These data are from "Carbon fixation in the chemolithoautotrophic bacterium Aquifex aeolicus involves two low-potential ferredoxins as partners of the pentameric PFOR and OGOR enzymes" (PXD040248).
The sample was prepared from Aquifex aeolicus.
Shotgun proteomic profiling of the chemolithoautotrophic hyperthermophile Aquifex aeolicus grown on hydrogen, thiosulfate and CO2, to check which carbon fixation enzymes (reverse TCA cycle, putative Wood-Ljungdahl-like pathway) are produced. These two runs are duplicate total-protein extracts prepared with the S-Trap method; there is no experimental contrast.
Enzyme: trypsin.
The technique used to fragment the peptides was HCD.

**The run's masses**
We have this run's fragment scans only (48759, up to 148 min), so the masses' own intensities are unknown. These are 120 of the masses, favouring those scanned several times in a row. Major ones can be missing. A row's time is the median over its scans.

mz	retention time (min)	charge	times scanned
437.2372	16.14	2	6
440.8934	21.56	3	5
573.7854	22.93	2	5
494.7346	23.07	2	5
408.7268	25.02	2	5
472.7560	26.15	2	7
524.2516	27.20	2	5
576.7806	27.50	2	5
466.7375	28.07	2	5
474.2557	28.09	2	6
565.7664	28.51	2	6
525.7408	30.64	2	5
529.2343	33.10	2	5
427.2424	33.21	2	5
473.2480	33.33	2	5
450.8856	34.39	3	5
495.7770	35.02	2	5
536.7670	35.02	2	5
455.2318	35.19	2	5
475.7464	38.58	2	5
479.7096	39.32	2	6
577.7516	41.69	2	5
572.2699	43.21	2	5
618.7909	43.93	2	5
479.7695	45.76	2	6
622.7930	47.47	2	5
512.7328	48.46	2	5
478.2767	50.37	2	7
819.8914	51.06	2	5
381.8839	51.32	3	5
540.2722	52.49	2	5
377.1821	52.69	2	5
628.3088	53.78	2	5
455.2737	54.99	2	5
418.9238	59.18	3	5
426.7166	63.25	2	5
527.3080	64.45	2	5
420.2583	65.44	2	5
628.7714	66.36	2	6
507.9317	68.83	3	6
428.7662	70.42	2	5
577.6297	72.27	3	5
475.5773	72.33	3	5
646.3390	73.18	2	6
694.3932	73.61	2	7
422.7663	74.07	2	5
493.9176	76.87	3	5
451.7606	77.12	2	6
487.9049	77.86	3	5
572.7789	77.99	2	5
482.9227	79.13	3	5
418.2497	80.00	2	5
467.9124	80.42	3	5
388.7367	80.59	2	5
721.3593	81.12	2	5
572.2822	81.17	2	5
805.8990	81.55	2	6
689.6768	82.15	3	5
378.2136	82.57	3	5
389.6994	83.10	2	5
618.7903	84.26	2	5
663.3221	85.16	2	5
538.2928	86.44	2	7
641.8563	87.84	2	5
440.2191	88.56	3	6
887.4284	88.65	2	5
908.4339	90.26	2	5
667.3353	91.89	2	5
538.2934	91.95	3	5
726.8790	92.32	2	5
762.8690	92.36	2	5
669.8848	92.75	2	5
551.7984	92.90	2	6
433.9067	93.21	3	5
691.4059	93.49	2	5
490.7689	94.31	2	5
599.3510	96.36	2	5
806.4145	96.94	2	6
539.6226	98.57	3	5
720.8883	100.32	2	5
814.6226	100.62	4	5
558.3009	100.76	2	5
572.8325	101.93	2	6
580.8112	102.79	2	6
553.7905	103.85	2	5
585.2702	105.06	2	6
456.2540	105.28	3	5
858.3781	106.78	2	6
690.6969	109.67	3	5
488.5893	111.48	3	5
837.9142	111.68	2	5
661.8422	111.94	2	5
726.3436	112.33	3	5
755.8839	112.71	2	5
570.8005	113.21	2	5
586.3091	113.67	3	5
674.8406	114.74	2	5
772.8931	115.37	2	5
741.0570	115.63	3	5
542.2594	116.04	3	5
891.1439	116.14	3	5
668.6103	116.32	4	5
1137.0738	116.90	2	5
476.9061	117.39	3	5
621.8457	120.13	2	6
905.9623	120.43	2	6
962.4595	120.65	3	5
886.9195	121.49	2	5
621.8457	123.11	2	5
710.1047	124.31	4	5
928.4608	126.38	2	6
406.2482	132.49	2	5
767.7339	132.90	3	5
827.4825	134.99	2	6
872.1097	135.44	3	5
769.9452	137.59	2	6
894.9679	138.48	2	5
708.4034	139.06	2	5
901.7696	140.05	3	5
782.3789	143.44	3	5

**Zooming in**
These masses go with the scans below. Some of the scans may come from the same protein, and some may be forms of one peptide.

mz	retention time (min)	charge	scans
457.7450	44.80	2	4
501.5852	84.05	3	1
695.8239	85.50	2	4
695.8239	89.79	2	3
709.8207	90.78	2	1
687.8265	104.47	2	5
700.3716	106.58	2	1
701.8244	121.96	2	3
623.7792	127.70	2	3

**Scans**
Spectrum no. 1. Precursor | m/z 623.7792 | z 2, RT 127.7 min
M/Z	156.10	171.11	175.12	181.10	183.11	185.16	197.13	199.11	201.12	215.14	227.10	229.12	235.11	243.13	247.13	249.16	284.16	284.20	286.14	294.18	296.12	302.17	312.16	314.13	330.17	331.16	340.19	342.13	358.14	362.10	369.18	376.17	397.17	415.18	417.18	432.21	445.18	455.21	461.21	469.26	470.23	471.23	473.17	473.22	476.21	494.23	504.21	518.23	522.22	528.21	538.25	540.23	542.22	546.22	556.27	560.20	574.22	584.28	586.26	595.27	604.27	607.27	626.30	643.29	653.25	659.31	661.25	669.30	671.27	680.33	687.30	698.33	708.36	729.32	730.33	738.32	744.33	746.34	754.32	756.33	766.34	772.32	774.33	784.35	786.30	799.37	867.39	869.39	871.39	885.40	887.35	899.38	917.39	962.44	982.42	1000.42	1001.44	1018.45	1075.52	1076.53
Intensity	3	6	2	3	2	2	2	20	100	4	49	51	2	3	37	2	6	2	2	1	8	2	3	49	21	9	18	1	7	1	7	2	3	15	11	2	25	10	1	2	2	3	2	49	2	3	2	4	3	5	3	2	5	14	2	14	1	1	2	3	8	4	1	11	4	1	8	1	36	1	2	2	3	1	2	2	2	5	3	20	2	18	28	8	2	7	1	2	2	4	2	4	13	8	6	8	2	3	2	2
What each peak is: 247.13 [y2 +LD], 376.17 [y3 +E], 473.22 [y4 +P], 604.27 [y5 +M], 917.39 [y8 +PTD], 1018.45 [y9 +T], 229.12 [b2 +DI], 330.17 [b3 +T], 643.29 [b6 +PTD], 774.33 [b7 +M], 871.39 [b8 +P], 1000.42 [b9 +E], 455.21 [y4-H2O], 586.26 [y5-H2O], 899.38 [y8-H2O], 312.16 [b3-H2O], 756.33 [b7-H2O], 982.42 [b9-H2O], 201.12 [a2], 302.17 [a3], 746.34 [a7], 181.10 [internal TP-H2O], 197.13 [internal IT-H2O], 199.11 [internal TP], 215.14 [internal IT], 227.10 [internal PE], 243.13 [internal EL], 296.12 [internal PTD-H2O], 314.13 [internal PTD], 340.19 [internal PEL], 358.14 [internal MPE], 415.18 [internal TPTD], 445.18 [internal PTDM], 471.23 [internal MPEL], 473.17 [internal DMPE], 671.27 [internal PTDMPE]
Sequences that fit:
- DITPTDMPELD (0.99)
From: Chaperonin GroEL (groEL, O67943)
Likely co-fragmented peptide: GLLYSQDFFR, 2+, precursor 623.32. Ions: 171.11 [b2], 175.12 [y1], 284.20 [b3], 469.26 [y3], 584.28 [y4], 799.37 [y6], 962.44 [y7], 1075.52 [y8]

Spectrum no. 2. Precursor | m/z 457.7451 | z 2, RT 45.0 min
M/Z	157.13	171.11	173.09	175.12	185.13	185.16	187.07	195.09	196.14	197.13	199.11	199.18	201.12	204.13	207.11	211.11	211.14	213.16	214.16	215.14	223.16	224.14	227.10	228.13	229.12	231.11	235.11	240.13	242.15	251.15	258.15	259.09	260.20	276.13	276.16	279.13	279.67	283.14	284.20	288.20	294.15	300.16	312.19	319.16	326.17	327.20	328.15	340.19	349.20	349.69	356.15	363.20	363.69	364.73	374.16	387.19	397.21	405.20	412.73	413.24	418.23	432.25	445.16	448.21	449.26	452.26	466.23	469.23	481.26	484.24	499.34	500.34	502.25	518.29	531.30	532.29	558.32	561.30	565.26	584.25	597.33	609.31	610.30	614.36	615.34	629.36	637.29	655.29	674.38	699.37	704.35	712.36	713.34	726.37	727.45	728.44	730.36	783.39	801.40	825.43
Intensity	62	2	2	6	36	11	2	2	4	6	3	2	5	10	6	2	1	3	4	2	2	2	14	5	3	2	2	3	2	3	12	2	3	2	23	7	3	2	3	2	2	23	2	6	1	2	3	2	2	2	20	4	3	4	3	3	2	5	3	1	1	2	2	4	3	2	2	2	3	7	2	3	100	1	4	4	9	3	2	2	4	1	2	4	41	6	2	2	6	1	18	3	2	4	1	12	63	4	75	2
What each peak is: 276.16 [y2 +EK], 405.20 [y3 +E], 502.25 [y4 +P], 615.34 [y5 +L], 730.36 [y6 +D], 801.40 [y7 +A], 185.13 [b2 +IA], 300.16 [b3 +D], 413.24 [b4 +L], 258.15 [y2-H2O], 387.19 [y3-H2O], 484.24 [y4-H2O], 597.33 [y5-H2O], 712.36 [y6-H2O], 713.34 [y6-NH3], 783.39 [y7-H2O], 157.13 [a2], 187.07 [internal AD], 199.11 [internal PE-CO], 201.12 [internal DL-CO], 211.14 [internal LP], 227.10 [internal PE], 229.12 [internal DL], 259.09 [internal EE], 326.17 [internal DLP], 340.19 [internal LPE], 356.15 [internal PEE], 397.21 [internal ADLP], 469.23 [internal LPEE]
Sequences that fit:
- IADLPEEK (0.99)
From: Chaperonin GroEL (groEL, O67943)

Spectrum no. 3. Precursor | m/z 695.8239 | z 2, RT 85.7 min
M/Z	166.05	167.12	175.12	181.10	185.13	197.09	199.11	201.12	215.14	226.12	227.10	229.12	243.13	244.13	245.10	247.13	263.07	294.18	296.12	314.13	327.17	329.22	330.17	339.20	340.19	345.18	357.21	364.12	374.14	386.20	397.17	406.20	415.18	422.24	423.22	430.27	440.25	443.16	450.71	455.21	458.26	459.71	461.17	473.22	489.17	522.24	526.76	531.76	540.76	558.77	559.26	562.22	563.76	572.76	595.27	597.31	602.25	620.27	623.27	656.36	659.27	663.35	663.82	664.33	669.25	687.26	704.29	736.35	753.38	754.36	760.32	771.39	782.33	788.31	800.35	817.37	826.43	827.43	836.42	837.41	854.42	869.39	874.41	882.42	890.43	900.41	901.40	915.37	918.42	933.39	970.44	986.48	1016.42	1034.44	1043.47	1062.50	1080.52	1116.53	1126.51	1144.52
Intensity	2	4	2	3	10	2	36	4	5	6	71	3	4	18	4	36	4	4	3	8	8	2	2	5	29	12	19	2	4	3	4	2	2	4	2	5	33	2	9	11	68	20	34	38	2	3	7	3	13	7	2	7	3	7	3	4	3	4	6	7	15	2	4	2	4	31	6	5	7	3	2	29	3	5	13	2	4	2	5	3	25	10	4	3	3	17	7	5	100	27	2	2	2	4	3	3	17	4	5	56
Against scan 1, this peptide measures about 144.09 Da heavier. The peaks in common include that scan's y2 and y4. Shifted by that mass: scan 1's b7 to 918.42 (b8 here), b9 to 1144.52 (b10 here).
What each peak is: 247.13 [y2 +LD], 473.22 [y4 +PE], 933.39 [y8], 1034.44 [y9 +T], 244.13 [b2 +KD], 357.21 [b3 +I], 458.26 [b4 +T], 656.36 [b6 +PT], 771.39 [b7 +D], 386.20 [b7(2+)], 918.42 [b8 +M(ox)], 459.71 [b8(2+)], 1144.52 [b10 +PE], 572.76 [b10(2+)], 229.12 [y2-H2O], 455.21 [y4-H2O], 602.25 [y5-H2O], 869.39 [y8-CH4SO], 915.37 [y8-H2O], 1016.42 [y9-H2O], 226.12 [b2-H2O], 227.10 [b2-NH3], 339.20 [b3-H2O], 340.19 [b3-NH3], 440.25 [b4-H2O], 753.38 [b7-H2O], 754.36 [b7-NH3], 854.42 [b8-CH4SO], 900.41 [b8-H2O], 901.40 [b8-NH3], 450.71 [b8-H2O(2+)], 1080.52 [b10-CH4SO], 1126.51 [b10-H2O], 563.76 [b10-H2O(2+)], 329.22 [a3], 430.27 [a4], 890.43 [a8], 1116.53 [a10], 663.82 [parent-CH4SO(2+)], 181.10 [internal TP-H2O], 199.11 [internal TP], 215.14 [internal IT], 243.13 [internal EL], 245.10 [internal M(ox)P], 263.07 [internal DM(ox)], 296.12 [internal PTD-H2O], 314.13 [internal PTD], 330.17 [internal DIT], 364.12 [internal TDM(ox)], 374.14 [internal M(ox)PE], 461.17 [internal PTDM(ox)], 489.17 [internal DM(ox)PE], 687.26 [internal PTDM(ox)PE]
Sequences that fit:
- KDITPTDM(ox)PELD (0.99)
From: Chaperonin GroEL (groEL, O67943)

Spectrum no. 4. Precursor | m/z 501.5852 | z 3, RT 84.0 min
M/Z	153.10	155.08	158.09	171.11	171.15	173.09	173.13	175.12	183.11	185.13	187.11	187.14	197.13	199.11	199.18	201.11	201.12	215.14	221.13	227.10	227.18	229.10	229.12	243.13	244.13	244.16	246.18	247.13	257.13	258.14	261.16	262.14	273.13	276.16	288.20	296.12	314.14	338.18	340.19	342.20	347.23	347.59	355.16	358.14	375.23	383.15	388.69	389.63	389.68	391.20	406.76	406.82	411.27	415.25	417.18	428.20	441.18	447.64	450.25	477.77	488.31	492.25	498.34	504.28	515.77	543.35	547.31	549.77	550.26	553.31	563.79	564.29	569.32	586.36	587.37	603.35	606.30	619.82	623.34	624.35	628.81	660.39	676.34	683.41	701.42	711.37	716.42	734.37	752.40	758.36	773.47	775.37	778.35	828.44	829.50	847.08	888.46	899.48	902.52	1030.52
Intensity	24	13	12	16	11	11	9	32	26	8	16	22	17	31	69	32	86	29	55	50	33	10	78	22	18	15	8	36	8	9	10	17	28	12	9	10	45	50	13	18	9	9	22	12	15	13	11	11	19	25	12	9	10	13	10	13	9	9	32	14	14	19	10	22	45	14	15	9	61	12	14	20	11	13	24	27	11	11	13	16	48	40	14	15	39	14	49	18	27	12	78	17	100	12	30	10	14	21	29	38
Relative to scan 1, this peptide measures about 256.19 Da heavier. The peaks in common include scan 1's y2. Moved by the same mass: scan 1's b3 to 586.36 (b5 here), b6 to 899.48 (b8 here), b7 to 1030.52 (b9 here).
What each peak is: 247.13 [y2 +LD], 586.36 [b5], 683.41 [b6 +P], 899.48 [b8 +TD], 450.25 [b8(2+)], 1030.52 [b9 +M], 515.77 [b9(2+)], 564.29 [b10(2+) +P], 628.81 [b11(2+) +E], 229.12 [y2-H2O]
Sequences that fit:
- KKDITPTDMPELD (0.99)
From: Chaperonin GroEL (groEL, O67943)

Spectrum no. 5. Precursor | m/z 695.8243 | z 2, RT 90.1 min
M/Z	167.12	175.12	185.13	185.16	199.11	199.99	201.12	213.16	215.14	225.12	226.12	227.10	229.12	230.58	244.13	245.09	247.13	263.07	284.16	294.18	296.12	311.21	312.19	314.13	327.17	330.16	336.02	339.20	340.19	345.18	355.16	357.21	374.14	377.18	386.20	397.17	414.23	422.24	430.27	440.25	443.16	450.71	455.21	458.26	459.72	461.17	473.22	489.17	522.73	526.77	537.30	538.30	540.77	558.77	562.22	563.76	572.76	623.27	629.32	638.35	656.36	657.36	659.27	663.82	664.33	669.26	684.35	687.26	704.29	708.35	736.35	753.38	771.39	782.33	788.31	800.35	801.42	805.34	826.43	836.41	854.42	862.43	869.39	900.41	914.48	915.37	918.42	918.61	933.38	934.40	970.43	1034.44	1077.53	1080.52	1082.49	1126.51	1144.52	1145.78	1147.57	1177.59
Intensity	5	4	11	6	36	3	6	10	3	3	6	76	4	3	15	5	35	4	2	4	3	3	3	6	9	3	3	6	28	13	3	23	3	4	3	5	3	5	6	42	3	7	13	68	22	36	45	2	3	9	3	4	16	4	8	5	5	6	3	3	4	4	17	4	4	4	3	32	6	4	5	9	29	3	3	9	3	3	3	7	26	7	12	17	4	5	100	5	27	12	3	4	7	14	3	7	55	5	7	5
The same precursor as scan 3, but 4 min later. Recurring here: scan 3's b8, b8(2+), b10, b10(2+), y2, y4, y8 and y9.
What each peak is: 247.13 [y2 +LD], 473.22 [y4 +PE], 933.38 [y8], 1034.44 [y9 +T], 244.13 [b2 +KD], 357.21 [b3 +I], 458.26 [b4 +T], 656.36 [b6 +PT], 771.39 [b7 +D], 386.20 [b7(2+)], 918.42 [b8 +M(ox)], 459.72 [b8(2+)], 1144.52 [b10 +PE], 572.76 [b10(2+)], 229.12 [y2-H2O], 455.21 [y4-H2O], 869.39 [y8-CH4SO], 915.37 [y8-H2O], 970.43 [y9-CH4SO], 226.12 [b2-H2O], 227.10 [b2-NH3], 339.20 [b3-H2O], 340.19 [b3-NH3], 440.25 [b4-H2O], 537.30 [b5-H2O], 638.35 [b6-H2O], 753.38 [b7-H2O], 854.42 [b8-CH4SO], 900.41 [b8-H2O], 450.71 [b8-H2O(2+)], 1080.52 [b10-CH4SO], 1126.51 [b10-H2O], 563.76 [b10-H2O(2+)], 430.27 [a4], 199.11 [internal TP], 215.14 [internal IT], 245.09 [internal M(ox)P], 263.07 [internal DM(ox)], 294.18 [internal ITP-H2O], 296.12 [internal PTD-H2O], 312.19 [internal ITP], 314.13 [internal PTD], 330.16 [internal DIT], 374.14 [internal M(ox)PE], 461.17 [internal PTDM(ox)], 489.17 [internal DM(ox)PE], 687.26 [internal PTDM(ox)PE]
Sequences that fit:
- KDITPTDM(ox)PELD (0.99)
From: Chaperonin GroEL (groEL, O67943)

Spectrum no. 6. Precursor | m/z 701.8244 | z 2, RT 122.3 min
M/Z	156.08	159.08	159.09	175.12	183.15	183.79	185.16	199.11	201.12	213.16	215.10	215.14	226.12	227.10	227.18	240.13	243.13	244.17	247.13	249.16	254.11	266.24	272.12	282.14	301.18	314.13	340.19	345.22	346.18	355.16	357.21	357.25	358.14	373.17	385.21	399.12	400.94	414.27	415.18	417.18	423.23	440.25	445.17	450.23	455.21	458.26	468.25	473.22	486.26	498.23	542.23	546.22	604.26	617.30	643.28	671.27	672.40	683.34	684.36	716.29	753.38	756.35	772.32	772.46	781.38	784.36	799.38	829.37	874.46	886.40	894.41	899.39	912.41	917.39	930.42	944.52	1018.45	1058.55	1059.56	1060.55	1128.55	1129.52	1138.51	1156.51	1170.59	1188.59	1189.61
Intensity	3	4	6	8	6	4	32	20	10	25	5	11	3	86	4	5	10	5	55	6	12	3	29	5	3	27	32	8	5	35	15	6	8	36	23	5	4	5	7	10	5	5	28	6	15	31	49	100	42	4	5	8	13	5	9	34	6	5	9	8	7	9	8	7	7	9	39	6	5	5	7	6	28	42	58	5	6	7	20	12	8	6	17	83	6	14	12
Compared with scan 5, the neutral mass is about 12.00 Da heavier. Recurring here: scan 5's y2 and y4. Shifted by that mass: that scan's b8 to 930.42, b10 to 1156.51.
What each peak is: 247.13 [y2 +LD], 473.22 [y4 +PE], 604.26 [y5 +M], 917.39 [y8 +PTD], 1018.45 [y9 +T], 272.12 [b2 +(fo)-KD], 385.21 [b3 +I], 486.26 [b4 +T], 684.36 [b6 +PT], 799.38 [b7 +D], 930.42 [b8 +M], 1156.51 [b10 +PE], 455.21 [y4-H2O], 899.39 [y8-H2O], 254.11 [b2-H2O], 468.25 [b4-H2O], 781.38 [b7-H2O], 912.41 [b8-H2O], 1138.51 [b10-H2O], 357.21 [a3], 458.26 [a4], 199.11 [internal TP], 215.14 [internal IT], 227.10 [internal PE], 243.13 [internal EL], 314.13 [internal PTD], 340.19 [internal PEL], 358.14 [internal MPE], 415.18 [internal TPTD], 445.17 [internal PTDM], 542.23 [internal PTDMP], 671.27 [internal PTDMPE]
Sequences that fit:
- (fo)-KDITPTDMPELD (0.90)
From: Chaperonin GroEL (groEL, O67943)

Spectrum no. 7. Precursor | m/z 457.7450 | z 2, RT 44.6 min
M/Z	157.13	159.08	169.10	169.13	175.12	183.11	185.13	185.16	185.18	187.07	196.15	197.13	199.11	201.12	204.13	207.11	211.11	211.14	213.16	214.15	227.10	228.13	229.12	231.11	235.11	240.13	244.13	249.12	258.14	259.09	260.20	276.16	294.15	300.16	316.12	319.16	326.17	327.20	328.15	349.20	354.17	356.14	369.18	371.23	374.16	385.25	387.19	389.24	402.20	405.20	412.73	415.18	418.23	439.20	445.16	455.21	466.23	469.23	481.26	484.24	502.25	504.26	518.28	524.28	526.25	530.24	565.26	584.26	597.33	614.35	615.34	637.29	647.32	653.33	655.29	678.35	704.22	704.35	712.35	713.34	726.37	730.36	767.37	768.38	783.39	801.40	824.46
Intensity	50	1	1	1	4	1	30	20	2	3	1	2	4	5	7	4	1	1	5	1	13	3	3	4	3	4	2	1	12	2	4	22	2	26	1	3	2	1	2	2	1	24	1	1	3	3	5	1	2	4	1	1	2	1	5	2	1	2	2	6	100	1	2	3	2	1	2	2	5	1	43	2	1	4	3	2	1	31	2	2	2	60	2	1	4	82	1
Same precursor as scan 2 and at about the same time. Recurring here: that scan's b2, b3, y2, y3, y4, y5, y6 and y7.
What each peak is: 276.16 [y2 +EK], 405.20 [y3 +E], 502.25 [y4 +P], 615.34 [y5 +L], 730.36 [y6 +D], 801.40 [y7 +A], 185.13 [b2 +IA], 300.16 [b3 +D], 768.38 [b7], 258.14 [y2-H2O], 387.19 [y3-H2O], 484.24 [y4-H2O], 597.33 [y5-H2O], 712.35 [y6-H2O], 713.34 [y6-NH3], 783.39 [y7-H2O], 157.13 [a2], 159.08 [internal AD-CO], 187.07 [internal AD], 199.11 [internal PE-CO], 201.12 [internal DL-CO], 211.14 [internal LP], 227.10 [internal PE], 229.12 [internal DL], 259.09 [internal EE], 326.17 [internal DLP], 356.14 [internal PEE], 455.21 [internal DLPE], 469.23 [internal LPEE]
Sequences that fit:
- IADLPEEK (0.99)
From: Chaperonin GroEL (groEL, O67943)

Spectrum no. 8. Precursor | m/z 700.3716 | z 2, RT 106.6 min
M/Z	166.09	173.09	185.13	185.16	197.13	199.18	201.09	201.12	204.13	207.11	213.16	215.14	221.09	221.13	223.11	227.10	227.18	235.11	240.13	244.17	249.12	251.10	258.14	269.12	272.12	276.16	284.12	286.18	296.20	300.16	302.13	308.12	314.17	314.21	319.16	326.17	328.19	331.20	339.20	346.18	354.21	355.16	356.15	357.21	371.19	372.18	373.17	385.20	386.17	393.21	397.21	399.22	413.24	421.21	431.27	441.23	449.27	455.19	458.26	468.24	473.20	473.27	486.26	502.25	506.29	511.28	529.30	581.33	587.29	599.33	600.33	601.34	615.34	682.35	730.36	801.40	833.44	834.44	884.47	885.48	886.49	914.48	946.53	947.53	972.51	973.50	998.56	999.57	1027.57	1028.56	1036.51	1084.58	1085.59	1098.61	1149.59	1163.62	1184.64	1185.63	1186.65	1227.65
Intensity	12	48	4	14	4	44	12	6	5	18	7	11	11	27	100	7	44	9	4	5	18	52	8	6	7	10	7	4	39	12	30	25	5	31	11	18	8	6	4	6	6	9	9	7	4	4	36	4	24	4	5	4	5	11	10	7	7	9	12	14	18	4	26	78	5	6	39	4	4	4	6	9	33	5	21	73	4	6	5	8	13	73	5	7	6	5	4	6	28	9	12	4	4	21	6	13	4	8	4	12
Relative to scan 2, this peptide measures about 485.25 Da heavier. Recurring here: that scan's y2, y4, y5, y6 and y7.
What each peak is: 276.16 [y2 +EK], 502.25 [y4 +PE], 615.34 [y5 +L], 730.36 [y6 +D], 801.40 [y7 +A], 914.48 [y8 +I], 1027.57 [y9 +L], 1098.61 [y10 +A], 1227.65 [y11 +E], 173.09 [b2 +TA], 302.13 [b3 +E], 373.17 [b4 +A], 486.26 [b5 +L], 258.14 [y2-H2O], 284.12 [b3-H2O], 355.16 [b4-H2O], 468.24 [b5-H2O], 581.33 [b6-H2O], 458.26 [a5], 272.12 [internal AEA], 300.16 [internal IAD], 314.17 [internal EAL], 326.17 [internal DLP], 356.15 [internal PEE], 397.21 [internal ADLP], 413.24 [internal LIAD]
Sequences that fit:
- TAEALIADLPEEK (0.99)
From: Chaperonin GroEL (groEL, O67943)

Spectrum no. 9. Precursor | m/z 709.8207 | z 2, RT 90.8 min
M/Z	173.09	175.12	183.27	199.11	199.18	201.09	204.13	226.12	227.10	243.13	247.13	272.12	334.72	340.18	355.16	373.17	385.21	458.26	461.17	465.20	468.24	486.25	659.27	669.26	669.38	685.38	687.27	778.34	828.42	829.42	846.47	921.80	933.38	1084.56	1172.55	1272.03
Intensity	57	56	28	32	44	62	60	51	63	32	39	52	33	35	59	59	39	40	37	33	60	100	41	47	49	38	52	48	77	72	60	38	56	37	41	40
What each peak is: 247.13 [y2 +LD], 933.38 [y8], 272.12 [b2 +(fo)-KD], 385.21 [b3 +I], 486.25 [b4 +T], 468.24 [b4-H2O], 465.20 [b8-NH3(2+)], 458.26 [a4], 340.18 [internal PEL], 461.17 [internal PTDM(ox)]
Sequences that fit:
- (fo)-KDITPTDM(ox)PELD (0.40)
From: Chaperonin GroEL (groEL, O67943), if the peptide is right

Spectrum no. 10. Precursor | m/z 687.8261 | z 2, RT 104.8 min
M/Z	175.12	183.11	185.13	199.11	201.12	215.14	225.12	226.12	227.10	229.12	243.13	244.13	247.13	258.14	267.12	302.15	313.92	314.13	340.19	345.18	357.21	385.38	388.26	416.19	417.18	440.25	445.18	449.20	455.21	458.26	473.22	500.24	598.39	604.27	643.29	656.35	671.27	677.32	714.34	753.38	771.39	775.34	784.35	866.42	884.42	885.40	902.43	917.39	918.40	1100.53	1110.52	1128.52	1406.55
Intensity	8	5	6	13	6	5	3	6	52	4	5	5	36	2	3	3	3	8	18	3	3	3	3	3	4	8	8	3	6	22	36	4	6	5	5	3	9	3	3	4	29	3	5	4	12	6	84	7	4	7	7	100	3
Relative to scan 3, this peptide measures about 16.00 Da lighter. Shared peaks include that scan's b2, b3, b4, b7, y2 and y4. Shifted by that mass: that scan's b8 to 902.43, b10 to 1128.52, y8 to 917.39.
What each peak is: 247.13 [y2 +LD], 473.22 [y4 +PE], 917.39 [y8], 244.13 [b2 +KD], 357.21 [b3 +I], 458.26 [b4 +T], 771.39 [b7 +PTD], 902.43 [b8 +M], 500.24 [b9(2+) +P], 1128.52 [b10 +E], 229.12 [y2-H2O], 455.21 [y4-H2O], 226.12 [b2-H2O], 227.10 [b2-NH3], 340.19 [b3-NH3], 440.25 [b4-H2O], 753.38 [b7-H2O], 884.42 [b8-H2O], 885.40 [b8-NH3], 1110.52 [b10-H2O], 1100.53 [a10], 199.11 [internal TP], 215.14 [internal IT], 225.12 [internal EL-H2O], 243.13 [internal EL], 314.13 [internal PTD], 445.18 [internal PTDM], 671.27 [internal PTDMPE]
Sequences that fit:
- KDITPTDMPELD (0.99)
From: Chaperonin GroEL (groEL, O67943)

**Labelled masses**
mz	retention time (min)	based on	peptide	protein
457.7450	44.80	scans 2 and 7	IADLPEEK	groEL
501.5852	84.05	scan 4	KKDITPTDMPELD	groEL
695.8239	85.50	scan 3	KDITPTDM(ox)PELD	groEL
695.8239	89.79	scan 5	KDITPTDM(ox)PELD	groEL
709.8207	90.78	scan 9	(fo)-KDITPTDM(ox)PELD (only a guess)	groEL, if the peptide is right
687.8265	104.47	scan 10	KDITPTDMPELD	groEL
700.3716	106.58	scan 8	TAEALIADLPEEK	groEL
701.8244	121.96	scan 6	(fo)-KDITPTDMPELD	groEL
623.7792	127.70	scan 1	DITPTDMPELD	groEL

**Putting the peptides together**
- Scans 1, 2, 3, 4, 5, 6, 7, 8 and 10: 5 peptides of Chaperonin GroEL (groEL, O67943). These scans cover residues 520-545 of its 545 residues. Scan 9 may belong here too.